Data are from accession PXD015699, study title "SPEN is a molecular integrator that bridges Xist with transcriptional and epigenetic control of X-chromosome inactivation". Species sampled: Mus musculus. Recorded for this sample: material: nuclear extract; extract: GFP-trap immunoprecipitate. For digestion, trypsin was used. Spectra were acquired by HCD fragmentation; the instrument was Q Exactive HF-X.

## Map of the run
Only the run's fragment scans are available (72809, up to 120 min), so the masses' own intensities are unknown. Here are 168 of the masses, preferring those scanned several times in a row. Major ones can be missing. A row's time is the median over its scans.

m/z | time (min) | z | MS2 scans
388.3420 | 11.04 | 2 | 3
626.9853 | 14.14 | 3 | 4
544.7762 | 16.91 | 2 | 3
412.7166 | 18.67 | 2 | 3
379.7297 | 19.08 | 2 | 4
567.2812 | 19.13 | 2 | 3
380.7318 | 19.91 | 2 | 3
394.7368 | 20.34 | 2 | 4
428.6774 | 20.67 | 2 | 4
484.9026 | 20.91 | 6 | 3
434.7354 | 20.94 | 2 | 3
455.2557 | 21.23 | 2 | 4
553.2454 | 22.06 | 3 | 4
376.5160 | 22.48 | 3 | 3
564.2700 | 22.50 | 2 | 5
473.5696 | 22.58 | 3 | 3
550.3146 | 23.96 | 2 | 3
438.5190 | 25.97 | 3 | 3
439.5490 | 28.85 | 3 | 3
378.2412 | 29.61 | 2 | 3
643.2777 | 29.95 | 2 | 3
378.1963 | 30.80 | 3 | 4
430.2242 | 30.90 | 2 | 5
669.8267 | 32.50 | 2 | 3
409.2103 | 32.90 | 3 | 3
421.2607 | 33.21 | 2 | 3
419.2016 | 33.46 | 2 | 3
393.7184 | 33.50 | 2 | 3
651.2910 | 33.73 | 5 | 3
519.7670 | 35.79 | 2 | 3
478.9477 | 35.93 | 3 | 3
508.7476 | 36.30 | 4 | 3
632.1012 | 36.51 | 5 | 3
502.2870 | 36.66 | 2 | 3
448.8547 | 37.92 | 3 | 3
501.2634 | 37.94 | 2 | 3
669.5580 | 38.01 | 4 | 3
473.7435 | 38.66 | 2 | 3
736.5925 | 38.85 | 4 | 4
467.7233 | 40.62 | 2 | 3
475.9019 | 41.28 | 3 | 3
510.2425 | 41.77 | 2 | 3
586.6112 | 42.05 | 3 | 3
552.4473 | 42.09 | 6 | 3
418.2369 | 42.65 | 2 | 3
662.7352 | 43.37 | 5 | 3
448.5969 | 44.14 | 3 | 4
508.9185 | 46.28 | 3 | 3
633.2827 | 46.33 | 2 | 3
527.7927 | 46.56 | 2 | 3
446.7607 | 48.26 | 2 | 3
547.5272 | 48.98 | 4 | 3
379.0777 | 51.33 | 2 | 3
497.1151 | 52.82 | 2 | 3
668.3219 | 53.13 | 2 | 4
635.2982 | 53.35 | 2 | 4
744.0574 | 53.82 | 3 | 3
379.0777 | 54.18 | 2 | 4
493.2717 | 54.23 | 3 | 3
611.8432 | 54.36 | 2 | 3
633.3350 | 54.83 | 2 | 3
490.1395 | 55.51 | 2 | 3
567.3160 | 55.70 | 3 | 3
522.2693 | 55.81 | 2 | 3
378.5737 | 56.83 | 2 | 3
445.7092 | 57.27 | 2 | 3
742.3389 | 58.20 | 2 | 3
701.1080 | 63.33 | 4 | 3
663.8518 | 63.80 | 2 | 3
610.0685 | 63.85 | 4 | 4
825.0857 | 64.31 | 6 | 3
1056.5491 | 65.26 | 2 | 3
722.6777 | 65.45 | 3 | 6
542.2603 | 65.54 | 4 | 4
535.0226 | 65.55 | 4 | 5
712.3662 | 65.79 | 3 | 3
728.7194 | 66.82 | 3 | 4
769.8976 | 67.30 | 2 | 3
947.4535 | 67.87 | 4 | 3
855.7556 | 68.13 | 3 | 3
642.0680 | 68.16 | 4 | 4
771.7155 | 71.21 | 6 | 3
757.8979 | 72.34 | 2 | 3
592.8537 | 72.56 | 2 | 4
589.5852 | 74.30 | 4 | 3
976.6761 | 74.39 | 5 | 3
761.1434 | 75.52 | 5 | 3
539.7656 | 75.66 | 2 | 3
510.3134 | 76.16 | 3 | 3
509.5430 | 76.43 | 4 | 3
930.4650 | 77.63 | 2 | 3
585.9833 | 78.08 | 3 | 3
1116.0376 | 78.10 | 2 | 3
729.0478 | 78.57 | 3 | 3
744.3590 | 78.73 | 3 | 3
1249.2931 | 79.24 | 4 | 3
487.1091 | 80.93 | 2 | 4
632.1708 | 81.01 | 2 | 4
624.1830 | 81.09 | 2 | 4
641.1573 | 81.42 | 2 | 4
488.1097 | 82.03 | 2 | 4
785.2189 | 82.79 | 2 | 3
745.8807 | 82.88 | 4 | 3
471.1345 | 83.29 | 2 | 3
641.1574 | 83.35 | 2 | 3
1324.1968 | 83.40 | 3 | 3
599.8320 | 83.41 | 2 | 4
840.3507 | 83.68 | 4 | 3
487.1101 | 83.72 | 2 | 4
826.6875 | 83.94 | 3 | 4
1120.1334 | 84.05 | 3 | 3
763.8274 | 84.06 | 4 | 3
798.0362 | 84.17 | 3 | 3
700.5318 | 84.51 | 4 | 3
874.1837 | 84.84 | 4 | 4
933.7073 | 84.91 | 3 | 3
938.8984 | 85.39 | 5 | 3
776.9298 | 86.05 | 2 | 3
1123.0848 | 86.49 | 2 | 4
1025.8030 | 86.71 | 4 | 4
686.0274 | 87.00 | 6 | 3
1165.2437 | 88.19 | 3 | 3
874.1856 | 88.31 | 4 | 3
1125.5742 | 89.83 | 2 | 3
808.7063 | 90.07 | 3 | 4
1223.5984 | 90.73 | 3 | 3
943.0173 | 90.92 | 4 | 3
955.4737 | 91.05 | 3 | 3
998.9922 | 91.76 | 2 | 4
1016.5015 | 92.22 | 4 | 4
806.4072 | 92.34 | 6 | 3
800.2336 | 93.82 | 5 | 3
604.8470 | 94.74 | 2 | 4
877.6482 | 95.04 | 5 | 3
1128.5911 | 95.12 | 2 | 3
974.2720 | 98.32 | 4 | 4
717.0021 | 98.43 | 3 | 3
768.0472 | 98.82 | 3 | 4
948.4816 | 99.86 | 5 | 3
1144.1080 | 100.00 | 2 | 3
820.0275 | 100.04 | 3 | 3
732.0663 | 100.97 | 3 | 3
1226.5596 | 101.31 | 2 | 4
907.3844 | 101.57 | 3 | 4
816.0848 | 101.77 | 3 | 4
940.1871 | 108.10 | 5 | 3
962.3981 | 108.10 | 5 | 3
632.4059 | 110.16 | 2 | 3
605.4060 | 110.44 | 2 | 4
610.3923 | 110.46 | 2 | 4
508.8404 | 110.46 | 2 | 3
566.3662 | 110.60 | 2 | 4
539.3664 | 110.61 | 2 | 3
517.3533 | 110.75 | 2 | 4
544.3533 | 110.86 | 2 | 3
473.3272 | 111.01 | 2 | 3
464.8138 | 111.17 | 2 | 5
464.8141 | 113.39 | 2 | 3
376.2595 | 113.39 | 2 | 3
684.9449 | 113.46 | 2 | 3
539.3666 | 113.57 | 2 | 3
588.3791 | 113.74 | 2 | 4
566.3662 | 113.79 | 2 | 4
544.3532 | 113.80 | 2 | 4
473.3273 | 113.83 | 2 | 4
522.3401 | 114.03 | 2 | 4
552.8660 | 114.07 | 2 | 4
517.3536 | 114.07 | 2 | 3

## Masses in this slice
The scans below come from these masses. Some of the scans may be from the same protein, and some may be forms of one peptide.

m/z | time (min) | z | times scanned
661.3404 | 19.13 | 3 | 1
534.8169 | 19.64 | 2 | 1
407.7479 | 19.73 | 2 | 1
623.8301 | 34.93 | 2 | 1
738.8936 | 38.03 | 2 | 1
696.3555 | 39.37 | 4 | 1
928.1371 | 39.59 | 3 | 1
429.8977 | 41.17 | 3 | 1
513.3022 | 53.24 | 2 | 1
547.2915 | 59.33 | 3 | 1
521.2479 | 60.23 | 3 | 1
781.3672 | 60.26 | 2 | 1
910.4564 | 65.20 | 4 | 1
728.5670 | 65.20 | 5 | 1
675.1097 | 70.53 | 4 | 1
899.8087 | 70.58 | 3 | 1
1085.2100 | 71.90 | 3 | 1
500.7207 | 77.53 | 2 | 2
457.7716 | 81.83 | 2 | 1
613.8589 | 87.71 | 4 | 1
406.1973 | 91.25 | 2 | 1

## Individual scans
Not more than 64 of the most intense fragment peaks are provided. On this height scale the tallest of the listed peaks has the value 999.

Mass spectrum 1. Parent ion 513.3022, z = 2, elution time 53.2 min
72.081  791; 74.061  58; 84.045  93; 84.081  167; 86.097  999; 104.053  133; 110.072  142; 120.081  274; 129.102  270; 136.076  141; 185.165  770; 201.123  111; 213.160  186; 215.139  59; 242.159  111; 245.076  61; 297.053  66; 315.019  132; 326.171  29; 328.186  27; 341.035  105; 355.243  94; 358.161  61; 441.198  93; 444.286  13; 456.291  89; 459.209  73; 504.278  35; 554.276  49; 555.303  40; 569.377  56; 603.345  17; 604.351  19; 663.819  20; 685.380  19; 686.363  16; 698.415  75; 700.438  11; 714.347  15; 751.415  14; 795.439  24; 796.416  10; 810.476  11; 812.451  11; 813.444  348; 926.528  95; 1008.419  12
Matches:
* VLDELTLSK[Label:13C(6)15N(2)]	very high
Fragment assignments:
72.081  791 [imm(V)]; 74.061  58 [imm(T)]; 84.045  93 [imm(E-H2O)]; 84.081  167 [?]; 86.097  999 [imm(L/I)]; 104.053  133 [?]; 110.072  142 [?]; 120.081  274 [?]; 129.102  270 [?]; 136.076  141 [?]; 185.165  770 [a2]; 201.123  111 [internal LS]; 213.160  186 [b2]; 215.139  59 [internal LT]; 242.159  111 [y2]; 245.076  61 [internal DE]; 297.053  66 [?]; 315.019  132 [?]; 326.171  29 [?]; 328.186  27 [b3]; 341.035  105 [?]; 355.243  94 [y3]; 358.161  61 [internal LDE]; 441.198  93 [?]; 444.286  13 [?]; 456.291  89 [y4]; 459.209  73 [internal DELT]; 504.278  35 [?]; 554.276  49 [?]; 555.303  40 [?]; 569.377  56 [y5]; 603.345  17 [?]; 604.351  19 [?]; 663.819  20 [?]; 685.380  19 [?]; 686.363  16 [?]; 698.415  75 [y6]; 700.438  11 [?]; 714.347  15 [?]; 751.415  14 [?]; 795.439  24 [y7-H2O]; 796.416  10 [y7-NH3]; 810.476  11 [?]; 812.451  11 [?]; 813.444  348 [y7]; 926.528  95 [y8]; 1008.419  12 [?]

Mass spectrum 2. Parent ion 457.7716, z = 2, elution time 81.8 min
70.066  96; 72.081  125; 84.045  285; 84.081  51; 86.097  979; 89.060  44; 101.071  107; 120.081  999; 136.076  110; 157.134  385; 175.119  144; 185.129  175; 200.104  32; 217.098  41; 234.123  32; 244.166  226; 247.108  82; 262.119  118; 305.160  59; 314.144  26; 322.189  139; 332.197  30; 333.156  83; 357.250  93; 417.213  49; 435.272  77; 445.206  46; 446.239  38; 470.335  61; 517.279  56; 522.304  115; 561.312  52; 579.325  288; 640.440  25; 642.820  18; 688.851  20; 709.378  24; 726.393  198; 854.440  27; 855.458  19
Matches:
* [Gln->pyro-Glu]-QYGLILPK	low
Protein: Nuclear speckle splicing regulatory protein 1 (Nsrp1, Q5NCR9), if the peptide is right
Fragment assignments:
70.066  96 [imm(P)]; 72.081  125 [?]; 84.045  285 [a1]; 84.081  51 [imm(K-NH3)]; 86.097  979 [imm(L/I)]; 89.060  44 [?]; 101.071  107 [imm(Q)]; 120.081  999 [?]; 136.076  110 [imm(Y)]; 157.134  385 [?]; 175.119  144 [?]; 185.129  175 [?]; 200.104  32 [?]; 217.098  41 [?]; 234.123  32 [?]; 244.166  226 [y2]; 247.108  82 [a2]; 262.119  118 [?]; 305.160  59 [?]; 314.144  26 [?]; 322.189  139 [?]; 332.197  30 [?]; 333.156  83 [?]; 357.250  93 [y3]; 417.213  49 [a4]; 435.272  77 [?]; 445.206  46 [b4]; 446.239  38 [?]; 470.335  61 [y4]; 517.279  56 [?]; 522.304  115 [?]; 561.312  52 [?]; 579.325  288 [?]; 640.440  25 [y6]; 642.820  18 [?]; 688.851  20 [?]; 709.378  24 [?]; 726.393  198 [?]; 854.440  27 [?]; 855.458  19 [?]
Likely interfering peptide: ALFNAQFGSIFR (3+, m/z 457.58): y1 175.119, b2 185.129, y2 322.189, b3 332.197, y3 435.272, b4 446.239, b5 517.279, y4 522.304, y5 579.325, y6 726.393

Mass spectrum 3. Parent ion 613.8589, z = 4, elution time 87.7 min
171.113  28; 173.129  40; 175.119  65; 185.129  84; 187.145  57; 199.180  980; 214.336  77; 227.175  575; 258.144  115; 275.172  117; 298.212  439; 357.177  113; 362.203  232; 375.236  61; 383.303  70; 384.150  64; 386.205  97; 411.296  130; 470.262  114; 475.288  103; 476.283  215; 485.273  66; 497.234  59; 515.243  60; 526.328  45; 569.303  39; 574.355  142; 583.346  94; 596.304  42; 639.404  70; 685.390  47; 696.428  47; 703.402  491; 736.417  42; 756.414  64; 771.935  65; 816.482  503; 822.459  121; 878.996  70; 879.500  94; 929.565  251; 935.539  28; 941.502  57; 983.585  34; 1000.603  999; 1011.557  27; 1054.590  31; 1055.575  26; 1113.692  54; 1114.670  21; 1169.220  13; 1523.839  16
Matches:
* IINELILTAQEREILGGLTVTR	very high
Protein: Far upstream element (FUSE) binding protein 3 (Fubp3, Q3TIX6)
Fragment assignments:
171.113  28 [internal LG]; 173.129  40 [?]; 175.119  65 [y1]; 185.129  84 [?]; 187.145  57 [?]; 199.180  980 [a2]; 214.336  77 [?]; 227.175  575 [b2]; 258.144  115 [?]; 275.172  117 [?]; 298.212  439 [?]; 357.177  113 [internal INE]; 362.203  232 [?]; 375.236  61 [y3]; 383.303  70 [?]; 384.150  64 [?]; 386.205  97 [?]; 411.296  130 [?]; 470.262  114 [b4]; 475.288  103 [?]; 476.283  215 [y4]; 485.273  66 [?]; 497.234  59 [?]; 515.243  60 [?]; 526.328  45 [?]; 569.303  39 [?]; 574.355  142 [?]; 583.346  94 [b5]; 596.304  42 [?]; 639.404  70 [?]; 685.390  47 [y7-H2O]; 696.428  47 [b6]; 703.402  491 [y7]; 736.417  42 [y13(2+)]; 756.414  64 [?]; 771.935  65 [y14(2+)]; 816.482  503 [y8]; 822.459  121 [y15(2+)]; 878.996  70 [y16(2+)]; 879.500  94 [y16(2+)+i]; 929.565  251 [y9]; 935.539  28 [y17(2+)]; 941.502  57 [?]; 983.585  34 [y18-NH3(2+)]; 1000.603  999 [?]; 1011.557  27 [?]; 1054.590  31 [?]; 1055.575  26 [?]; 1113.692  54 [?]; 1114.670  21 [?]; 1169.220  13 [?]; 1523.839  16 [b13]
Likely interfering peptide: LIALLEVLSQK (2+, m/z 613.89): y2 275.172, b3 298.212, y3 362.203, b4 411.296, y4 475.288, y5 574.355, y9 1000.603, y10 1113.692

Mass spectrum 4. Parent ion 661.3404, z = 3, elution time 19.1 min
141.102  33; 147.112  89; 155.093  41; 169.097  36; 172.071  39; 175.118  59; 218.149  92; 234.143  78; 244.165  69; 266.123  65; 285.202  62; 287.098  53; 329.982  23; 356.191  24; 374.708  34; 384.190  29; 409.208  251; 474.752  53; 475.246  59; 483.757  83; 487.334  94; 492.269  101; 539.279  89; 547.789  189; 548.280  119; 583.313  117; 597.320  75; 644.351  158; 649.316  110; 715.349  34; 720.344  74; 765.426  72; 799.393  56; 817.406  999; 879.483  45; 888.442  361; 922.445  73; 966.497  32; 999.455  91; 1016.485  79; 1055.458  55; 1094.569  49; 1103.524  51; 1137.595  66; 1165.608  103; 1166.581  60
Matches:
* RKPPTANNSQAPATNSEAK	very high
Protein: Serine/threonine-protein kinase tousled-like 1 (Tlk1, Q8C0V0)
Fragment assignments:
141.102  33 [internal AP-CO]; 147.112  89 [y1]; 155.093  41 [?]; 169.097  36 [internal AP]; 172.071  39 [?]; 175.118  59 [?]; 218.149  92 [y2]; 234.143  78 [?]; 244.165  69 [?]; 266.123  65 [y5-NH3(2+)]; 285.202  62 [b2]; 287.098  53 [?]; 329.982  23 [?]; 356.191  24 [?]; 374.708  34 [b7-NH3(2+)]; 384.190  29 [internal PTAN]; 409.208  251 [y8(2+)]; 474.752  53 [b9-H2O(2+)]; 475.246  59 [b9-NH3(2+)]; 483.757  83 [b9(2+)]; 487.334  94 [?]; 492.269  101 [?]; 539.279  89 [b10-NH3(2+)]; 547.789  189 [b10(2+)]; 548.280  119 [?]; 583.313  117 [b11(2+)]; 597.320  75 [?]; 644.351  158 [?]; 649.316  110 [y6]; 715.349  34 [?]; 720.344  74 [y7]; 765.426  72 [b7]; 799.393  56 [y8-H2O]; 817.406  999 [y8]; 879.483  45 [b8]; 888.442  361 [y9]; 922.445  73 [?]; 966.497  32 [b9]; 999.455  91 [y10-NH3]; 1016.485  79 [y10]; 1055.458  55 [?]; 1094.569  49 [b10]; 1103.524  51 [y11]; 1137.595  66 [?]; 1165.608  103 [b11]; 1166.581  60 [?]

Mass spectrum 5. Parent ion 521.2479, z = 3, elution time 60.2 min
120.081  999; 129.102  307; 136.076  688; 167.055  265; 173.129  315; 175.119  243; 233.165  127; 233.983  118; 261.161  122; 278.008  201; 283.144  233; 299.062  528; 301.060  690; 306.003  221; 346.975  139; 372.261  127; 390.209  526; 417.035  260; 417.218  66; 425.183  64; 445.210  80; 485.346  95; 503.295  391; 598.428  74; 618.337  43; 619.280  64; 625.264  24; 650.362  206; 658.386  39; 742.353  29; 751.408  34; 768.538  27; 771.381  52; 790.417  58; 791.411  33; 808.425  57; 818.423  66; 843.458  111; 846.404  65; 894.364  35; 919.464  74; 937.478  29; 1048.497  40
Matches:
* YFNAEEGTFLSQR	very high
Protein: WD repeat-containing protein 74 (Wdr74, Q8VCG3)
Fragment assignments:
120.081  999 [imm(F)]; 129.102  307 [?]; 136.076  688 [imm(Y)]; 167.055  265 [?]; 173.129  315 [?]; 175.119  243 [y1]; 233.165  127 [internal FL-CO]; 233.983  118 [?]; 261.161  122 [internal FL]; 278.008  201 [?]; 283.144  233 [a2]; 299.062  528 [?]; 301.060  690 [?]; 306.003  221 [?]; 346.975  139 [?]; 372.261  127 [?]; 390.209  526 [y3]; 417.035  260 [?]; 417.218  66 [?]; 425.183  64 [b3]; 445.210  80 [?]; 485.346  95 [?]; 503.295  391 [y4]; 598.428  74 [?]; 618.337  43 [?]; 619.280  64 [?]; 625.264  24 [b5]; 650.362  206 [y5]; 658.386  39 [?]; 742.353  29 [?]; 751.408  34 [y6]; 768.538  27 [?]; 771.381  52 [?]; 790.417  58 [y7-H2O]; 791.411  33 [y7-NH3]; 808.425  57 [y7]; 818.423  66 [?]; 843.458  111 [?]; 846.404  65 [?]; 894.364  35 [b8-H2O]; 919.464  74 [y8-H2O]; 937.478  29 [y8]; 1048.497  40 [y9-H2O]

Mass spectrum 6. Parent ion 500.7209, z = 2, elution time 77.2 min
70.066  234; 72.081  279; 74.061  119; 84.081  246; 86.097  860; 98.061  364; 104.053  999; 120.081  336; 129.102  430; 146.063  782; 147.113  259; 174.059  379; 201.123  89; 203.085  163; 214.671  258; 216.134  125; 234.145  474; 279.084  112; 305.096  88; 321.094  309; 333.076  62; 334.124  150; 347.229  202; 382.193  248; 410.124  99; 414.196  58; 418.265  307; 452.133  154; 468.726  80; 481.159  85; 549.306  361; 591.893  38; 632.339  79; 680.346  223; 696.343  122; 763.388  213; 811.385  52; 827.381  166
Matches:
* [Acetyl]-MM[Oxidation]MMALSK	low
* [Acetyl]-MMM[Oxidation]MALSK	very low
* [Acetyl]-M[Oxidation]MMMALSK	very low
Too few site-determining ions to place the modification firmly.
Protein: SWI/SNF-related matrix-associated actin-dependent regulator of chromatin subfamily B member 1 (Smarcb1, Q9Z0H3)
Fragment assignments (best match):
70.066  234 [?]; 72.081  279 [?]; 74.061  119 [?]; 84.081  246 [imm(K-NH3)]; 86.097  860 [imm(L/I)]; 98.061  364 [?]; 104.053  999 [imm(M)]; 120.081  336 [?]; 129.102  430 [y1-H2O]; 146.063  782 [a1]; 147.113  259 [y1]; 174.059  379 [b1]; 201.123  89 [y4-NH3(2+)]; 203.085  163 [internal MA]; 214.671  258 [?]; 216.134  125 [y2-H2O]; 234.145  474 [y2]; 279.084  112 [internal M[Oxidation]M]; 305.096  88 [?]; 321.094  309 [b2]; 333.076  62 [?]; 334.124  150 [internal MMA]; 347.229  202 [y3]; 382.193  248 [y7-CH4SO(2+)]; 410.124  99 [internal M[Oxidation]MM]; 414.196  58 [y7(2+)]; 418.265  307 [y4]; 452.133  154 [b3]; 468.726  80 [?]; 481.159  85 [internal M[Oxidation]MMA]; 549.306  361 [y5]; 591.893  38 [?]; 632.339  79 [?]; 680.346  223 [y6]; 696.343  122 [?]; 763.388  213 [y7-CH4SO]; 811.385  52 [?]; 827.381  166 [y7]

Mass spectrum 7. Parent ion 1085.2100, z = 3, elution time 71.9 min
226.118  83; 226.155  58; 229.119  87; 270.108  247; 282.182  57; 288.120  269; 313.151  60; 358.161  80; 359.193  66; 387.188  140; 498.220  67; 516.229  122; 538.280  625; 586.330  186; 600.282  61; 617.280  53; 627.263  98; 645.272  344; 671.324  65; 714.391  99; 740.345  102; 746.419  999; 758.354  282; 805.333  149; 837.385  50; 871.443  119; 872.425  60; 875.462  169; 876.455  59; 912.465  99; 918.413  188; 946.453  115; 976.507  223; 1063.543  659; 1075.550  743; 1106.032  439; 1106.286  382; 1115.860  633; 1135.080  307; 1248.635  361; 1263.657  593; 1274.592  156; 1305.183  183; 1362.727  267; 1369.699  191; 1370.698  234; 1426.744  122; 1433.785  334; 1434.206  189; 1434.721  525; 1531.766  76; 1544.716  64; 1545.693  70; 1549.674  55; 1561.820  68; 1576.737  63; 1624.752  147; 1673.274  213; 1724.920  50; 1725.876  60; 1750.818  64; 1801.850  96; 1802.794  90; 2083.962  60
Matches:
* ASEVEEILDGNDEKYKAVSISTEPPTYLR	very high
Protein: SWI/SNF-related matrix-associated actin-dependent regulator of chromatin subfamily B member 1 (Smarcb1, Q9Z0H3)
Fragment assignments:
226.118  83 [?]; 226.155  58 [?]; 229.119  87 [internal EV]; 270.108  247 [b3-H2O]; 282.182  57 [?]; 288.120  269 [b3]; 313.151  60 [?]; 358.161  80 [internal EVE]; 359.193  66 [a4]; 387.188  140 [b4]; 498.220  67 [b5-H2O]; 516.229  122 [b5]; 538.280  625 [?]; 586.330  186 [?]; 600.282  61 [?]; 617.280  53 [a6]; 627.263  98 [b6-H2O]; 645.272  344 [b6]; 671.324  65 [?]; 714.391  99 [?]; 740.345  102 [b7-H2O]; 746.419  999 [y6]; 758.354  282 [b7]; 805.333  149 [?]; 837.385  50 [?]; 871.443  119 [b8]; 872.425  60 [?]; 875.462  169 [y7]; 876.455  59 [?]; 912.465  99 [?]; 918.413  188 [?]; 946.453  115 [b17(2+)]; 976.507  223 [y8]; 1063.543  659 [y9]; 1075.550  743 [?]; 1106.032  439 [?]; 1106.286  382 [?]; 1115.860  633 [?]; 1135.080  307 [?]; 1248.635  361 [y22(2+)]; 1263.657  593 [y11]; 1274.592  156 [?]; 1305.183  183 [y23(2+)]; 1362.727  267 [y12]; 1369.699  191 [y24(2+)]; 1370.698  234 [?]; 1426.744  122 [?]; 1433.785  334 [?]; 1434.206  189 [y25(2+)]; 1434.721  525 [?]; 1531.766  76 [?]; 1544.716  64 [?]; 1545.693  70 [?]; 1549.674  55 [?]; 1561.820  68 [?]; 1576.737  63 [?]; 1624.752  147 [?]; 1673.274  213 [?]; 1724.920  50 [y15]; 1725.876  60 [?]; 1750.818  64 [?]; 1801.850  96 [?]; 1802.794  90 [?]; 2083.962  60 [?]

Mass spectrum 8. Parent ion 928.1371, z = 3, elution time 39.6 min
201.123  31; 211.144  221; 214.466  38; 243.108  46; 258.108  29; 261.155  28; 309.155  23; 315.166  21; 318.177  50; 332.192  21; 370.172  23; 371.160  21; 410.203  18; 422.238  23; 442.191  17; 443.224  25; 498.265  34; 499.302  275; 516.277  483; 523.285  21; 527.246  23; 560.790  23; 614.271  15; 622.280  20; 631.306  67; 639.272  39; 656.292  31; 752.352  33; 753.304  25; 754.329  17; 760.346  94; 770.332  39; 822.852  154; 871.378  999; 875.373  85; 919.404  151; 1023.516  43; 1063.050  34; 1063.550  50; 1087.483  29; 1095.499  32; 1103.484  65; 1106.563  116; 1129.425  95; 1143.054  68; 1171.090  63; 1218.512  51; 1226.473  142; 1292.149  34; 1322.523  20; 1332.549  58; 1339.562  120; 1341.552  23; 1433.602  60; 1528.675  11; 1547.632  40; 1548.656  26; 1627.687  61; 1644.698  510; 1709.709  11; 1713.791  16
Matches:
* SINQQSGAHVELQRNPPPNTDPNLR	high
Protein: Far upstream element (FUSE) binding protein 3 (Fubp3, Q3TIX6)
Fragment assignments:
201.123  31 [b2]; 211.144  221 [?]; 214.466  38 [?]; 243.108  46 [?]; 258.108  29 [?]; 261.155  28 [?]; 309.155  23 [?]; 315.166  21 [b3]; 318.177  50 [?]; 332.192  21 [?]; 370.172  23 [?]; 371.160  21 [?]; 410.203  18 [?]; 422.238  23 [?]; 442.191  17 [?]; 443.224  25 [b4]; 498.265  34 [?]; 499.302  275 [y4]; 516.277  483 [?]; 523.285  21 [?]; 527.246  23 [?]; 560.790  23 [y10(2+)]; 614.271  15 [?]; 622.280  20 [?]; 631.306  67 [?]; 639.272  39 [?]; 656.292  31 [?]; 752.352  33 [?]; 753.304  25 [?]; 754.329  17 [?]; 760.346  94 [?]; 770.332  39 [?]; 822.852  154 [?]; 871.378  999 [?]; 875.373  85 [?]; 919.404  151 [?]; 1023.516  43 [y9]; 1063.050  34 [y19(2+)]; 1063.550  50 [y19(2+)+i]; 1087.483  29 [?]; 1095.499  32 [?]; 1103.484  65 [?]; 1106.563  116 [y20(2+)]; 1129.425  95 [?]; 1143.054  68 [?]; 1171.090  63 [?]; 1218.512  51 [?]; 1226.473  142 [?]; 1292.149  34 [?]; 1322.523  20 [?]; 1332.549  58 [?]; 1339.562  120 [?]; 1341.552  23 [?]; 1433.602  60 [?]; 1528.675  11 [?]; 1547.632  40 [?]; 1548.656  26 [?]; 1627.687  61 [?]; 1644.698  510 [?]; 1709.709  11 [?]; 1713.791  16 [?]

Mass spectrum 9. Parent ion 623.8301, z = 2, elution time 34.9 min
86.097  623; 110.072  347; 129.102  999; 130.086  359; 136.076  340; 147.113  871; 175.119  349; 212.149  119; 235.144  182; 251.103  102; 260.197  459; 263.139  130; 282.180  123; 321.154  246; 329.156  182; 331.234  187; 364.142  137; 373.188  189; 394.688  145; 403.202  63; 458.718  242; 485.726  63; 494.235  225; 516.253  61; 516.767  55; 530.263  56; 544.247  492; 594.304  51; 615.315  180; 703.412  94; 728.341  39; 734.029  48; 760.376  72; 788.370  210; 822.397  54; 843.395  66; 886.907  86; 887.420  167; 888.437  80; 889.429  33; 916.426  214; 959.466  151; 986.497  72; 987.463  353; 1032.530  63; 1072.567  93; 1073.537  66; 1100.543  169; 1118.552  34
Matches:
* RGDSQPFQALK	very high
Protein: WW domain-containing adapter protein with coiled-coil (Wac, Q924H7)
Fragment assignments:
86.097  623 [imm(L/I)]; 110.072  347 [?]; 129.102  999 [y1-H2O]; 130.086  359 [y1-NH3]; 136.076  340 [?]; 147.113  871 [y1]; 175.119  349 [?]; 212.149  119 [?]; 235.144  182 [?]; 251.103  102 [?]; 260.197  459 [y2]; 263.139  130 [?]; 282.180  123 [?]; 321.154  246 [b6(2+)]; 329.156  182 [b3]; 331.234  187 [y3]; 364.142  137 [?]; 373.188  189 [internal QPF]; 394.688  145 [b7(2+)]; 403.202  63 [?]; 458.718  242 [b8(2+)]; 485.726  63 [b9-NH3(2+)]; 494.235  225 [b9(2+)]; 516.253  61 [a5]; 516.767  55 [?]; 530.263  56 [?]; 544.247  492 [b5]; 594.304  51 [?]; 615.315  180 [prec-NH3(2+)]; 703.412  94 [y6]; 728.341  39 [?]; 734.029  48 [?]; 760.376  72 [a7]; 788.370  210 [b7]; 822.397  54 [?]; 843.395  66 [?]; 886.907  86 [?]; 887.420  167 [?]; 888.437  80 [a8]; 889.429  33 [?]; 916.426  214 [b8]; 959.466  151 [a9]; 986.497  72 [?]; 987.463  353 [b9]; 1032.530  63 [?]; 1072.567  93 [?]; 1073.537  66 [?]; 1100.543  169 [b10]; 1118.552  34 [?]

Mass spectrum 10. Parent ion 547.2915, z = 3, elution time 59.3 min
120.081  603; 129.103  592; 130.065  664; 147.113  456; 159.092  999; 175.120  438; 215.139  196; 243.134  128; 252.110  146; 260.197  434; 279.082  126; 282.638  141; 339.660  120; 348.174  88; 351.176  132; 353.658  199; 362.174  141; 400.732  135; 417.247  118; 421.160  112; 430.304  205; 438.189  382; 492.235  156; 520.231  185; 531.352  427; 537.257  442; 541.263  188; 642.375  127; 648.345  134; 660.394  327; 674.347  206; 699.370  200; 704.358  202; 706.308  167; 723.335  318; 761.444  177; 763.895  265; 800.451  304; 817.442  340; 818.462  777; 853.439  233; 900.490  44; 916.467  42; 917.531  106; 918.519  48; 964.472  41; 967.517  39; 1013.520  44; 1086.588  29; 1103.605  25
Matches:
* WNHVWVGTETGILK	very high
Protein: WD repeat-containing protein 74 (Wdr74, Q8VCG3)
Fragment assignments:
120.081  603 [?]; 129.103  592 [y1-H2O]; 130.065  664 [?]; 147.113  456 [y1]; 159.092  999 [imm(W)]; 175.120  438 [?]; 215.139  196 [?]; 243.134  128 [?]; 252.110  146 [internal NH]; 260.197  434 [y2]; 279.082  126 [?]; 282.638  141 [?]; 339.660  120 [?]; 348.174  88 [?]; 351.176  132 [internal NHV]; 353.658  199 [b5-NH3(2+)]; 362.174  141 [b5(2+)]; 400.732  135 [y8-H2O(2+)]; 417.247  118 [?]; 421.160  112 [b3-NH3]; 430.304  205 [y4]; 438.189  382 [b3]; 492.235  156 [?]; 520.231  185 [b4-NH3]; 531.352  427 [y5]; 537.257  442 [b4]; 541.263  188 [?]; 642.375  127 [?]; 648.345  134 [?]; 660.394  327 [y6]; 674.347  206 [?]; 699.370  200 [?]; 704.358  202 [?]; 706.308  167 [b5-NH3]; 723.335  318 [b5]; 761.444  177 [y7]; 763.895  265 [?]; 800.451  304 [y8-H2O]; 817.442  340 [?]; 818.462  777 [y8]; 853.439  233 [?]; 900.490  44 [?]; 916.467  42 [?]; 917.531  106 [y9]; 918.519  48 [?]; 964.472  41 [?]; 967.517  39 [?]; 1013.520  44 [?]; 1086.588  29 [y10-NH3]; 1103.605  25 [y10]

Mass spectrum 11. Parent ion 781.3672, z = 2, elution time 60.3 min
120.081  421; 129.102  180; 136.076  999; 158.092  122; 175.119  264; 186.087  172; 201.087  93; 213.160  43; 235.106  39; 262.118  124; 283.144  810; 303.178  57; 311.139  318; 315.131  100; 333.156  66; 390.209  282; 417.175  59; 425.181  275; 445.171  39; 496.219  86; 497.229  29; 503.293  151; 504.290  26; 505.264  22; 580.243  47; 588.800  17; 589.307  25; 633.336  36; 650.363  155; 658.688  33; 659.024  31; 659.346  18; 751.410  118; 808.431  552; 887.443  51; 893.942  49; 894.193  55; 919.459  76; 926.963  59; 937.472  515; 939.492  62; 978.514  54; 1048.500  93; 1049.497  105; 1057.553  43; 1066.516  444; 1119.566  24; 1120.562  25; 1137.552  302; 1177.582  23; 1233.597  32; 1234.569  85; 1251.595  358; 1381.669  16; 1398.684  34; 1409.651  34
Same neutral mass as scan 5, at another charge and at about the same time. The peaks in common include that scan's b3, y1, y3, y4, y5, y6, y7 and y8.
Matches:
* YFNAEEGTFLSQR	very high
Protein: WD repeat-containing protein 74 (Wdr74, Q8VCG3)
Fragment assignments:
120.081  421 [imm(F)]; 129.102  180 [?]; 136.076  999 [imm(Y)]; 158.092  122 [y1-NH3]; 175.119  264 [y1]; 186.087  172 [internal NA]; 201.087  93 [internal AE]; 213.160  43 [?]; 235.106  39 [?]; 262.118  124 [internal FN]; 283.144  810 [a2]; 303.178  57 [y2]; 311.139  318 [b2]; 315.131  100 [internal NAE]; 333.156  66 [internal FNA]; 390.209  282 [y3]; 417.175  59 [?]; 425.181  275 [b3]; 445.171  39 [?]; 496.219  86 [b4]; 497.229  29 [?]; 503.293  151 [y4]; 504.290  26 [?]; 505.264  22 [?]; 580.243  47 [?]; 588.800  17 [?]; 589.307  25 [?]; 633.336  36 [y5-NH3]; 650.363  155 [y5]; 658.688  33 [?]; 659.024  31 [?]; 659.346  18 [?]; 751.410  118 [y6]; 808.431  552 [y7]; 887.443  51 [?]; 893.942  49 [?]; 894.193  55 [?]; 919.459  76 [y8-H2O]; 926.963  59 [?]; 937.472  515 [y8]; 939.492  62 [?]; 978.514  54 [?]; 1048.500  93 [y9-H2O]; 1049.497  105 [y9-NH3]; 1057.553  43 [?]; 1066.516  444 [y9]; 1119.566  24 [?]; 1120.562  25 [?]; 1137.552  302 [y10]; 1177.582  23 [?]; 1233.597  32 [?]; 1234.569  85 [y11-NH3]; 1251.595  358 [y11]; 1381.669  16 [?]; 1398.684  34 [?]; 1409.651  34 [?]

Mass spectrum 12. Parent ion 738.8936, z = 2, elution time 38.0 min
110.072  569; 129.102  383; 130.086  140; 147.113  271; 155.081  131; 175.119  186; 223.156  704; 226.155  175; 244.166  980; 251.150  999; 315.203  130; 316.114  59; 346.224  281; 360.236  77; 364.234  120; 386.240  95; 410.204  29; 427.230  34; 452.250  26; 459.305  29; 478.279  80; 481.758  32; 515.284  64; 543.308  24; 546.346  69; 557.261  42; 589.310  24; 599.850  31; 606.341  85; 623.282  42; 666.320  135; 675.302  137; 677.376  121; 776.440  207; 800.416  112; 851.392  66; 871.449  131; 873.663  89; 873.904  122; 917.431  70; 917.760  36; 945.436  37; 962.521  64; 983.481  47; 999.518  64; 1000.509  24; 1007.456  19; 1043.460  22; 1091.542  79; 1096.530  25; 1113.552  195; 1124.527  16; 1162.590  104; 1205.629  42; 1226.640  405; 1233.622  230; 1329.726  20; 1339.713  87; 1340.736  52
Matches:
* HLLNQAVGEEAAPK	very high
Protein: Nuclear speckle splicing regulatory protein 1 (Nsrp1, Q5NCR9)
Fragment assignments:
110.072  569 [imm(H)]; 129.102  383 [y1-H2O]; 130.086  140 [y1-NH3]; 147.113  271 [y1]; 155.081  131 [?]; 175.119  186 [?]; 223.156  704 [a2]; 226.155  175 [y2-H2O]; 244.166  980 [y2]; 251.150  999 [b2]; 315.203  130 [y3]; 316.114  59 [internal GEE]; 346.224  281 [b3-H2O]; 360.236  77 [?]; 364.234  120 [b3]; 386.240  95 [y4]; 410.204  29 [?]; 427.230  34 [y9-H2O(2+)]; 452.250  26 [?]; 459.305  29 [?]; 478.279  80 [b4]; 481.758  32 [b9(2+)]; 515.284  64 [y5]; 543.308  24 [?]; 546.346  69 [?]; 557.261  42 [?]; 589.310  24 [b5-NH3]; 599.850  31 [?]; 606.341  85 [b5]; 623.282  42 [?]; 666.320  135 [?]; 675.302  137 [?]; 677.376  121 [b6]; 776.440  207 [b7]; 800.416  112 [y8]; 851.392  66 [?]; 871.449  131 [y9]; 873.663  89 [?]; 873.904  122 [?]; 917.431  70 [?]; 917.760  36 [?]; 945.436  37 [?]; 962.521  64 [b9]; 983.481  47 [?]; 999.518  64 [y10]; 1000.509  24 [?]; 1007.456  19 [?]; 1043.460  22 [?]; 1091.542  79 [b10]; 1096.530  25 [y11-NH3]; 1113.552  195 [y11]; 1124.527  16 [?]; 1162.590  104 [b11]; 1205.629  42 [a12]; 1226.640  405 [y12]; 1233.622  230 [b12]; 1329.726  20 [?]; 1339.713  87 [y13]; 1340.736  52 [?]

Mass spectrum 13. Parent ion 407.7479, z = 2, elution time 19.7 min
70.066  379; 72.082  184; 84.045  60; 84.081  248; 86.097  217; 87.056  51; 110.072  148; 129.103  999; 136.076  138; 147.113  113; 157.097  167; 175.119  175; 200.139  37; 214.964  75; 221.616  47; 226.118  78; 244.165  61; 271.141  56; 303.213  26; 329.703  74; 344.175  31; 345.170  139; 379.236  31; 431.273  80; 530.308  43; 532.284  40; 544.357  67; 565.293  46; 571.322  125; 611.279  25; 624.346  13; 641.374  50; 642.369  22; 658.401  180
Matches:
* GVNLQRK	very high
Protein: WD repeat-containing protein 74 (Wdr74, Q8VCG3)
Fragment assignments:
70.066  379 [?]; 72.082  184 [imm(V)]; 84.045  60 [imm(Q-NH3)]; 84.081  248 [imm(K-NH3)]; 86.097  217 [imm(L/I)]; 87.056  51 [imm(N)]; 110.072  148 [?]; 129.103  999 [a2]; 136.076  138 [?]; 147.113  113 [y1]; 157.097  167 [b2]; 175.119  175 [?]; 200.139  37 [?]; 214.964  75 [?]; 221.616  47 [?]; 226.118  78 [?]; 244.165  61 [?]; 271.141  56 [b3]; 303.213  26 [y2]; 329.703  74 [y5(2+)]; 344.175  31 [?]; 345.170  139 [?]; 379.236  31 [y6(2+)]; 431.273  80 [y3]; 530.308  43 [?]; 532.284  40 [?]; 544.357  67 [y4]; 565.293  46 [?]; 571.322  125 [?]; 611.279  25 [?]; 624.346  13 [?]; 641.374  50 [y5-NH3]; 642.369  22 [?]; 658.401  180 [y5]

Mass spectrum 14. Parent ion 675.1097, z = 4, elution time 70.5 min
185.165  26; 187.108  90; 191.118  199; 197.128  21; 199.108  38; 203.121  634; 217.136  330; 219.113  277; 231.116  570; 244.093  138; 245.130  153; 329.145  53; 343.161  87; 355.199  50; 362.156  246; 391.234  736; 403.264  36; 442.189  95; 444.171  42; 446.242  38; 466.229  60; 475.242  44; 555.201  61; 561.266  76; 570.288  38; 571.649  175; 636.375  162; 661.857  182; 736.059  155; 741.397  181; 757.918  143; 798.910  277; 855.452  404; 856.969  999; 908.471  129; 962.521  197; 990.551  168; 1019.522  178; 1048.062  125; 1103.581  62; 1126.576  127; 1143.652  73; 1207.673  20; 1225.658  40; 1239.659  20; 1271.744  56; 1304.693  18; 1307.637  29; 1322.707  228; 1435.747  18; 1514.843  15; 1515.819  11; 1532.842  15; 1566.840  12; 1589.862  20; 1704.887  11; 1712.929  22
Matches:
* MVMIQDGPLPTGADKPLRITGDPFK	high
Protein: Far upstream element (FUSE) binding protein 3 (Fubp3, Q3TIX6)
Fragment assignments:
185.165  26 [?]; 187.108  90 [?]; 191.118  199 [?]; 197.128  21 [?]; 199.108  38 [internal PT]; 203.121  634 [a2]; 217.136  330 [internal MI-CO]; 219.113  277 [?]; 231.116  570 [b2]; 244.093  138 [internal QD]; 245.130  153 [internal MI]; 329.145  53 [?]; 343.161  87 [?]; 355.199  50 [?]; 362.156  246 [b3]; 391.234  736 [y3]; 403.264  36 [?]; 442.189  95 [?]; 444.171  42 [?]; 446.242  38 [?]; 466.229  60 [?]; 475.242  44 [b4]; 555.201  61 [?]; 561.266  76 [?]; 570.288  38 [internal PTGADK]; 571.649  175 [y16(3+)]; 636.375  162 [y11(2+)]; 661.857  182 [?]; 736.059  155 [?]; 741.397  181 [?]; 757.918  143 [y14(2+)]; 798.910  277 [?]; 855.452  404 [?]; 856.969  999 [y16(2+)]; 908.471  129 [?]; 962.521  197 [?]; 990.551  168 [y19(2+)]; 1019.522  178 [?]; 1048.062  125 [y20(2+)]; 1103.581  62 [y21-NH3(2+)]; 1126.576  127 [?]; 1143.652  73 [y10]; 1207.673  20 [?]; 1225.658  40 [?]; 1239.659  20 [?]; 1271.744  56 [y11]; 1304.693  18 [?]; 1307.637  29 [?]; 1322.707  228 [?]; 1435.747  18 [?]; 1514.843  15 [y14]; 1515.819  11 [?]; 1532.842  15 [?]; 1566.840  12 [?]; 1589.862  20 [?]; 1704.887  11 [?]; 1712.929  22 [y16]

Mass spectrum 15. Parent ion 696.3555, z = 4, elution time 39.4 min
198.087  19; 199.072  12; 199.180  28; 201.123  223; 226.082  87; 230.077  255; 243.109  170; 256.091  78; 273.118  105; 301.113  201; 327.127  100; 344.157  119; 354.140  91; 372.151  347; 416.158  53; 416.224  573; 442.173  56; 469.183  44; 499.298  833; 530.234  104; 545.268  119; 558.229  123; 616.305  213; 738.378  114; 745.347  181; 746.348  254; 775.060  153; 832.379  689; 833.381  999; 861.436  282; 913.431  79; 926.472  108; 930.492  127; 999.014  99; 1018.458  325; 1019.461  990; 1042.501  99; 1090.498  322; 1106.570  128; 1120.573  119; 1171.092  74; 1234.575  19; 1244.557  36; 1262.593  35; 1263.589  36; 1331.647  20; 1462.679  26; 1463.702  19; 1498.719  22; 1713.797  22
The same neutral mass as scan 8, at another charge and at about the same time. The peaks in common include scan 8's b2, y4 and y20(2+).
Matches:
* SINQQSGAHVELQRNPPPNTDPNLR	high
Protein: Far upstream element (FUSE) binding protein 3 (Fubp3, Q3TIX6)
Fragment assignments:
198.087  19 [?]; 199.072  12 [?]; 199.180  28 [?]; 201.123  223 [b2]; 226.082  87 [?]; 230.077  255 [?]; 243.109  170 [?]; 256.091  78 [?]; 273.118  105 [internal QSG]; 301.113  201 [?]; 327.127  100 [?]; 344.157  119 [internal QQS]; 354.140  91 [?]; 372.151  347 [?]; 416.158  53 [?]; 416.224  573 [?]; 442.173  56 [?]; 469.183  44 [?]; 499.298  833 [y4]; 530.234  104 [?]; 545.268  119 [?]; 558.229  123 [?]; 616.305  213 [?]; 738.378  114 [?]; 745.347  181 [?]; 746.348  254 [?]; 775.060  153 [?]; 832.379  689 [?]; 833.381  999 [?]; 861.436  282 [y23(3+)]; 913.431  79 [?]; 926.472  108 [y8]; 930.492  127 [y16(2+)]; 999.014  99 [y17(2+)]; 1018.458  325 [?]; 1019.461  990 [?]; 1042.501  99 [?]; 1090.498  322 [?]; 1106.570  128 [y20(2+)]; 1120.573  119 [y10]; 1171.092  74 [?]; 1234.575  19 [?]; 1244.557  36 [?]; 1262.593  35 [?]; 1263.589  36 [?]; 1331.647  20 [?]; 1462.679  26 [?]; 1463.702  19 [?]; 1498.719  22 [?]; 1713.797  22 [?]
Likely interfering peptide: GGDAAWSEAEPGSR (2+, m/z 695.31): b3 230.077, b4 301.113, b5 372.151, y4 416.224, y5 545.268, b6 558.229, y6 616.305, y7 745.347, y8 832.379, y9 1018.458

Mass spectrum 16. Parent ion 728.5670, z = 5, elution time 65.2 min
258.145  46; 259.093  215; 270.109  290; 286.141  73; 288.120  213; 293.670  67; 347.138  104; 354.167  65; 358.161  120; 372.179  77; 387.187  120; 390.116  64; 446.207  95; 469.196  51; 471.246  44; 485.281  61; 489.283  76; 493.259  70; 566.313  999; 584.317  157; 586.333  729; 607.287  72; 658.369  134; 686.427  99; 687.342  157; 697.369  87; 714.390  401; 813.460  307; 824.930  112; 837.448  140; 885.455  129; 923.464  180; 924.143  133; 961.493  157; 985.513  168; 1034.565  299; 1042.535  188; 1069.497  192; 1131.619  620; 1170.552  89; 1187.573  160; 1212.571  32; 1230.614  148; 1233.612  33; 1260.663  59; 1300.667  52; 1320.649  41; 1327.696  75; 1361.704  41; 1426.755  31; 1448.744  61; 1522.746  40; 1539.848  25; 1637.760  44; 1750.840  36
Relative to scan 7, this peptide measures about 385.19 Da heavier. Recurring here: that scan's b3 and b4. Moved by the same mass: scan 7's y6 to 1131.619 (y9 here), y7 to 1260.663 (y10 here), y8 to 1361.704 (y11 here), y9 to 1448.744 (y12 here).
Matches:
* ASEVEEILDGNDEKYKAVSISTEPPTYLREQK	high
Protein: SWI/SNF-related matrix-associated actin-dependent regulator of chromatin subfamily B member 1 (Smarcb1, Q9Z0H3)
Fragment assignments:
258.145  46 [y2-NH3]; 259.093  215 [?]; 270.109  290 [b3-H2O]; 286.141  73 [internal LDG]; 288.120  213 [b3]; 293.670  67 [?]; 347.138  104 [?]; 354.167  65 [internal EEI-H2O]; 358.161  120 [internal EVE]; 372.179  77 [internal EEI]; 387.187  120 [b4]; 390.116  64 [?]; 446.207  95 [?]; 469.196  51 [?]; 471.246  44 [internal VEEI]; 485.281  61 [?]; 489.283  76 [?]; 493.259  70 [?]; 566.313  999 [y9(2+)]; 584.317  157 [?]; 586.333  729 [?]; 607.287  72 [?]; 658.369  134 [?]; 686.427  99 [?]; 687.342  157 [?]; 697.369  87 [?]; 714.390  401 [?]; 813.460  307 [?]; 824.930  112 [y14(2+)]; 837.448  140 [?]; 885.455  129 [?]; 923.464  180 [y24(3+)]; 924.143  133 [?]; 961.493  157 [?]; 985.513  168 [?]; 1034.565  299 [y8]; 1042.535  188 [?]; 1069.497  192 [?]; 1131.619  620 [y9]; 1170.552  89 [?]; 1187.573  160 [?]; 1212.571  32 [?]; 1230.614  148 [?]; 1233.612  33 [?]; 1260.663  59 [y10]; 1300.667  52 [?]; 1320.649  41 [?]; 1327.696  75 [?]; 1361.704  41 [y11]; 1426.755  31 [?]; 1448.744  61 [y12]; 1522.746  40 [?]; 1539.848  25 [?]; 1637.760  44 [?]; 1750.840  36 [?]

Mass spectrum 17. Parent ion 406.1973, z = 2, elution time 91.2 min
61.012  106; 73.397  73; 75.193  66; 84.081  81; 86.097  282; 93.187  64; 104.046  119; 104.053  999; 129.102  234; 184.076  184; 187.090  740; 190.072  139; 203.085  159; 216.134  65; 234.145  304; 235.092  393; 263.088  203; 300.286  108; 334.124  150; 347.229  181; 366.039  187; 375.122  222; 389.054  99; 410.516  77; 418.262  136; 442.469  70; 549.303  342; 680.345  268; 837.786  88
Matches:
* MMMALSK	very high
Protein: SWI/SNF-related matrix-associated actin-dependent regulator of chromatin subfamily B member 1 (Smarcb1, Q9Z0H3)
Fragment assignments:
61.012  106 [?]; 73.397  73 [?]; 75.193  66 [?]; 84.081  81 [imm(K-NH3)]; 86.097  282 [imm(L/I)]; 93.187  64 [?]; 104.046  119 [?]; 104.053  999 [imm(M)]; 129.102  234 [y1-H2O]; 184.076  184 [?]; 187.090  740 [?]; 190.072  139 [?]; 203.085  159 [internal MA]; 216.134  65 [y2-H2O]; 234.145  304 [y2]; 235.092  393 [a2]; 263.088  203 [b2]; 300.286  108 [?]; 334.124  150 [internal MMA]; 347.229  181 [y3]; 366.039  187 [?]; 375.122  222 [?]; 389.054  99 [?]; 410.516  77 [?]; 418.262  136 [y4]; 442.469  70 [?]; 549.303  342 [y5]; 680.345  268 [y6]; 837.786  88 [?]

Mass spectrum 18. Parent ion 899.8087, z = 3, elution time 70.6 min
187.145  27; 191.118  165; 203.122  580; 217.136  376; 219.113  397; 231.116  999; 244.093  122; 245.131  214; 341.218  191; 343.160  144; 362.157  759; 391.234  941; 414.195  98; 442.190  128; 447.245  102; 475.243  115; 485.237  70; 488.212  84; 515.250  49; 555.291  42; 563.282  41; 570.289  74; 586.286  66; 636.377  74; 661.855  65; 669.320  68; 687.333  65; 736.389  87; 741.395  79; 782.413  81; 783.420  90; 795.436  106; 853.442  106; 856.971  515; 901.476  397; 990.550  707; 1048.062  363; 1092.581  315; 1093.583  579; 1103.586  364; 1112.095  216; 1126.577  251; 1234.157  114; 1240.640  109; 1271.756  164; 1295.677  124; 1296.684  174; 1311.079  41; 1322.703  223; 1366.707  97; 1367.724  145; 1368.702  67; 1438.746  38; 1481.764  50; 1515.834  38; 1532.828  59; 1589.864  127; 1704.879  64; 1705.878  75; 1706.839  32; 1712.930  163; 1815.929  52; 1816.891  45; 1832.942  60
The same neutral mass as scan 14, at another charge and at about the same time. Recurring here: scan 14's b4, y3, y11, y11(2+), y16, y16(2+), y19(2+) and y20(2+).
Matches:
* MVMIQDGPLPTGADKPLRITGDPFK	high
Protein: Far upstream element (FUSE) binding protein 3 (Fubp3, Q3TIX6)
Fragment assignments:
187.145  27 [?]; 191.118  165 [?]; 203.122  580 [a2]; 217.136  376 [internal MI-CO]; 219.113  397 [?]; 231.116  999 [b2]; 244.093  122 [internal QD]; 245.131  214 [internal MI]; 341.218  191 [?]; 343.160  144 [?]; 362.157  759 [b3]; 391.234  941 [y3]; 414.195  98 [?]; 442.190  128 [internal PTGAD]; 447.245  102 [a4]; 475.243  115 [b4]; 485.237  70 [?]; 488.212  84 [?]; 515.250  49 [?]; 555.291  42 [?]; 563.282  41 [y5]; 570.289  74 [internal PTGADK]; 586.286  66 [?]; 636.377  74 [y11(2+)]; 661.855  65 [?]; 669.320  68 [?]; 687.333  65 [?]; 736.389  87 [?]; 741.395  79 [?]; 782.413  81 [?]; 783.420  90 [?]; 795.436  106 [?]; 853.442  106 [?]; 856.971  515 [y16(2+)]; 901.476  397 [?]; 990.550  707 [y19(2+)]; 1048.062  363 [y20(2+)]; 1092.581  315 [?]; 1093.583  579 [?]; 1103.586  364 [y21-NH3(2+)]; 1112.095  216 [y21(2+)]; 1126.577  251 [?]; 1234.157  114 [y23(2+)]; 1240.640  109 [?]; 1271.756  164 [y11]; 1295.677  124 [?]; 1296.684  174 [?]; 1311.079  41 [?]; 1322.703  223 [?]; 1366.707  97 [?]; 1367.724  145 [?]; 1368.702  67 [?]; 1438.746  38 [?]; 1481.764  50 [?]; 1515.834  38 [?]; 1532.828  59 [?]; 1589.864  127 [?]; 1704.879  64 [?]; 1705.878  75 [?]; 1706.839  32 [?]; 1712.930  163 [y16]; 1815.929  52 [?]; 1816.891  45 [?]; 1832.942  60 [?]

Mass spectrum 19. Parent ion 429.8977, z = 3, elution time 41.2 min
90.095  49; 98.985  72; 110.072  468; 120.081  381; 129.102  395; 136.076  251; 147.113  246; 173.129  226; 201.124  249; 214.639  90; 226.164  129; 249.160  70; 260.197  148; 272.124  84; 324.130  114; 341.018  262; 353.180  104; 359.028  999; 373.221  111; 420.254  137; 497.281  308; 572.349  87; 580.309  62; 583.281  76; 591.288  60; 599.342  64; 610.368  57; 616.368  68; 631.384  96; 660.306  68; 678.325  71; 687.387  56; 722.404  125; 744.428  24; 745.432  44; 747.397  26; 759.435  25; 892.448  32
Matches:
* GEHPGLSIGDVAK[Label:13C(6)15N(2)]	high
Protein: High mobility group protein B1 (Hmgb1, P63158)
Fragment assignments:
90.095  49 [?]; 98.985  72 [?]; 110.072  468 [imm(H)]; 120.081  381 [?]; 129.102  395 [?]; 136.076  251 [?]; 147.113  246 [?]; 173.129  226 [?]; 201.124  249 [?]; 214.639  90 [?]; 226.164  129 [y2]; 249.160  70 [?]; 260.197  148 [?]; 272.124  84 [internal GDV]; 324.130  114 [b3]; 341.018  262 [?]; 353.180  104 [?]; 359.028  999 [?]; 373.221  111 [?]; 420.254  137 [?]; 497.281  308 [y5]; 572.349  87 [?]; 580.309  62 [?]; 583.281  76 [?]; 591.288  60 [b6]; 599.342  64 [?]; 610.368  57 [y6]; 616.368  68 [?]; 631.384  96 [?]; 660.306  68 [b7-H2O]; 678.325  71 [b7]; 687.387  56 [?]; 722.404  125 [?]; 744.428  24 [?]; 745.432  44 [?]; 747.397  26 [?]; 759.435  25 [?]; 892.448  32 [?]

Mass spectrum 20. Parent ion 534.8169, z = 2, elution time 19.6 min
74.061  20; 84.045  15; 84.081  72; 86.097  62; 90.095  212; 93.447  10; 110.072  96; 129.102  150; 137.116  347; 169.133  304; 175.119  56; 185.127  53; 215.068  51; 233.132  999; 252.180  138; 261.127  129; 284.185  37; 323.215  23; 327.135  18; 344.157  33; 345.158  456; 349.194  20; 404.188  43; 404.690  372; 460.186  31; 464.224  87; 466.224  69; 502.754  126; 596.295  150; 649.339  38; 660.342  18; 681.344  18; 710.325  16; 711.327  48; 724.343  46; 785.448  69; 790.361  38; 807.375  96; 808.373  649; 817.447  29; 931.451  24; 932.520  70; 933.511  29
Matches:
* K[Label:13C(6)15N(2)]FK[Label:13C(6)15N(2)]DPNAPK[Label:13C(6)15N(2)]	moderate
Protein: High mobility group protein B1 (Hmgb1, P63158), if the peptide is right
Fragment assignments:
74.061  20 [?]; 84.045  15 [?]; 84.081  72 [?]; 86.097  62 [?]; 90.095  212 [?]; 93.447  10 [?]; 110.072  96 [?]; 129.102  150 [?]; 137.116  347 [y1-H2O]; 169.133  304 [?]; 175.119  56 [?]; 185.127  53 [?]; 215.068  51 [?]; 233.132  999 [?]; 252.180  138 [y2]; 261.127  129 [?]; 284.185  37 [b2]; 323.215  23 [y3]; 327.135  18 [?]; 344.157  33 [?]; 345.158  456 [?]; 349.194  20 [?]; 404.188  43 [?]; 404.690  372 [?]; 460.186  31 [?]; 464.224  87 [?]; 466.224  69 [?]; 502.754  126 [?]; 596.295  150 [?]; 649.339  38 [y6]; 660.342  18 [?]; 681.344  18 [?]; 710.325  16 [?]; 711.327  48 [?]; 724.343  46 [?]; 785.448  69 [y7]; 790.361  38 [?]; 807.375  96 [?]; 808.373  649 [?]; 817.447  29 [b7]; 931.451  24 [?]; 932.520  70 [y8]; 933.511  29 [?]

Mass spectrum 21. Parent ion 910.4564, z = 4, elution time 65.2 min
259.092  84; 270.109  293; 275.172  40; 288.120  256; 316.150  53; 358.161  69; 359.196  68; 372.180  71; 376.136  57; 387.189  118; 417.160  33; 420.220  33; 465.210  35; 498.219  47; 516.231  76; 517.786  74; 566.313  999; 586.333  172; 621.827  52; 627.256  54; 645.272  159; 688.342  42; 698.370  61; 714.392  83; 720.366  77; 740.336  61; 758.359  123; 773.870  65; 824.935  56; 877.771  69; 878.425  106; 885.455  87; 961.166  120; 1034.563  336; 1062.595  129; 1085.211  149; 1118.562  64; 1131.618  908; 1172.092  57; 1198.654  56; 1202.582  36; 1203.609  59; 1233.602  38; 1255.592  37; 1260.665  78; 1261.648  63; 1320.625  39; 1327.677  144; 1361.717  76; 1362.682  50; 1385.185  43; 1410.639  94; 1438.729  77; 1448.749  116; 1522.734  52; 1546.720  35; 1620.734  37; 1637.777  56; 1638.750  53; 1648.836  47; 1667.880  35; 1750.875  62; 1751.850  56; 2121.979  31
The same neutral mass as scan 16, at another charge and at about the same time. Recurring here: scan 16's b4, y8, y9, y9(2+), y10, y11, y12 and y14(2+).
Matches:
* ASEVEEILDGNDEKYKAVSISTEPPTYLREQK	high
Protein: SWI/SNF-related matrix-associated actin-dependent regulator of chromatin subfamily B member 1 (Smarcb1, Q9Z0H3)
Fragment assignments:
259.092  84 [internal EE]; 270.109  293 [b3-H2O]; 275.172  40 [y2]; 288.120  256 [b3]; 316.150  53 [internal SEV]; 358.161  69 [internal EVE]; 359.196  68 [a4]; 372.180  71 [internal EEI]; 376.136  57 [?]; 387.189  118 [b4]; 417.160  33 [?]; 420.220  33 [?]; 465.210  35 [?]; 498.219  47 [b5-H2O]; 516.231  76 [b5]; 517.786  74 [y8(2+)]; 566.313  999 [y9(2+)]; 586.333  172 [?]; 621.827  52 [y10-H2O(2+)]; 627.256  54 [b6-H2O]; 645.272  159 [b6]; 688.342  42 [?]; 698.370  61 [?]; 714.392  83 [?]; 720.366  77 [?]; 740.336  61 [?]; 758.359  123 [b7]; 773.870  65 [?]; 824.935  56 [y14(2+)]; 877.771  69 [?]; 878.425  106 [?]; 885.455  87 [?]; 961.166  120 [y25(3+)]; 1034.563  336 [y8]; 1062.595  129 [?]; 1085.211  149 [?]; 1118.562  64 [?]; 1131.618  908 [y9]; 1172.092  57 [?]; 1198.654  56 [?]; 1202.582  36 [?]; 1203.609  59 [?]; 1233.602  38 [?]; 1255.592  37 [?]; 1260.665  78 [y10]; 1261.648  63 [?]; 1320.625  39 [?]; 1327.677  144 [?]; 1361.717  76 [y11]; 1362.682  50 [?]; 1385.185  43 [?]; 1410.639  94 [?]; 1438.729  77 [?]; 1448.749  116 [y12]; 1522.734  52 [?]; 1546.720  35 [?]; 1620.734  37 [?]; 1637.777  56 [?]; 1638.750  53 [?]; 1648.836  47 [?]; 1667.880  35 [?]; 1750.875  62 [?]; 1751.850  56 [?]; 2121.979  31 [?]

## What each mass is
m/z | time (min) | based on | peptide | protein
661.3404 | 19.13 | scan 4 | RKPPTANNSQAPATNSEAK | Tlk1
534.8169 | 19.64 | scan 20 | K[Label:13C(6)15N(2)]FK[Label:13C(6)15N(2)]DPNAPK[Label:13C(6)15N(2)] (uncertain) | Hmgb1, if the peptide is right
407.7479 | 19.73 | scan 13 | GVNLQRK | Wdr74
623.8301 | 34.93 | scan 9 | RGDSQPFQALK | Wac
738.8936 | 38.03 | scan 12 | HLLNQAVGEEAAPK | Nsrp1
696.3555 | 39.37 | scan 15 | SINQQSGAHVELQRNPPPNTDPNLR | Fubp3
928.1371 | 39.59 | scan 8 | SINQQSGAHVELQRNPPPNTDPNLR | Fubp3
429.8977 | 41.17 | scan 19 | GEHPGLSIGDVAK[Label:13C(6)15N(2)] | Hmgb1
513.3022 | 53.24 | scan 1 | VLDELTLSK[Label:13C(6)15N(2)] | -
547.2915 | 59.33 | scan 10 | WNHVWVGTETGILK | Wdr74
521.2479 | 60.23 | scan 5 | YFNAEEGTFLSQR | Wdr74
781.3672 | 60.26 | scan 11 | YFNAEEGTFLSQR | Wdr74
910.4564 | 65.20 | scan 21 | ASEVEEILDGNDEKYKAVSISTEPPTYLREQK | Smarcb1
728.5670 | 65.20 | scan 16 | ASEVEEILDGNDEKYKAVSISTEPPTYLREQK | Smarcb1
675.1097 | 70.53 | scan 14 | MVMIQDGPLPTGADKPLRITGDPFK | Fubp3
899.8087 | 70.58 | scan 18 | MVMIQDGPLPTGADKPLRITGDPFK | Fubp3
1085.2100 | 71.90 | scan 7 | ASEVEEILDGNDEKYKAVSISTEPPTYLR | Smarcb1
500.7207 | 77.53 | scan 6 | [Acetyl]-MM[Oxidation]MMALSK (site uncertain) | Smarcb1
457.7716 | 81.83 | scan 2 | [Gln->pyro-Glu]-QYGLILPK (only a guess) | Nsrp1, if the peptide is right
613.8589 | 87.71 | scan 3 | IINELILTAQEREILGGLTVTR | Fubp3
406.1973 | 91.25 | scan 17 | MMMALSK | Smarcb1

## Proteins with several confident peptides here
- Scans 3, 8, 14, 15 and 18: 3 peptides of Far upstream element (FUSE) binding protein 3 (Fubp3, Q3TIX6). These scans cover residues 196-220, 316-337 and 379-403 of its 575 residues.
- Scans 5, 10, 11 and 13: 3 peptides of WD repeat-containing protein 74 (Wdr74, Q8VCG3). These scans cover residues 8-28 and 69-81 of its 384 residues.
- Scans 6, 7, 16, 17 and 21: 4 peptides of SWI/SNF-related matrix-associated actin-dependent regulator of chromatin subfamily B member 1 (Smarcb1, Q9Z0H3). These scans cover residues 1-8 and 93-124 of its 385 residues.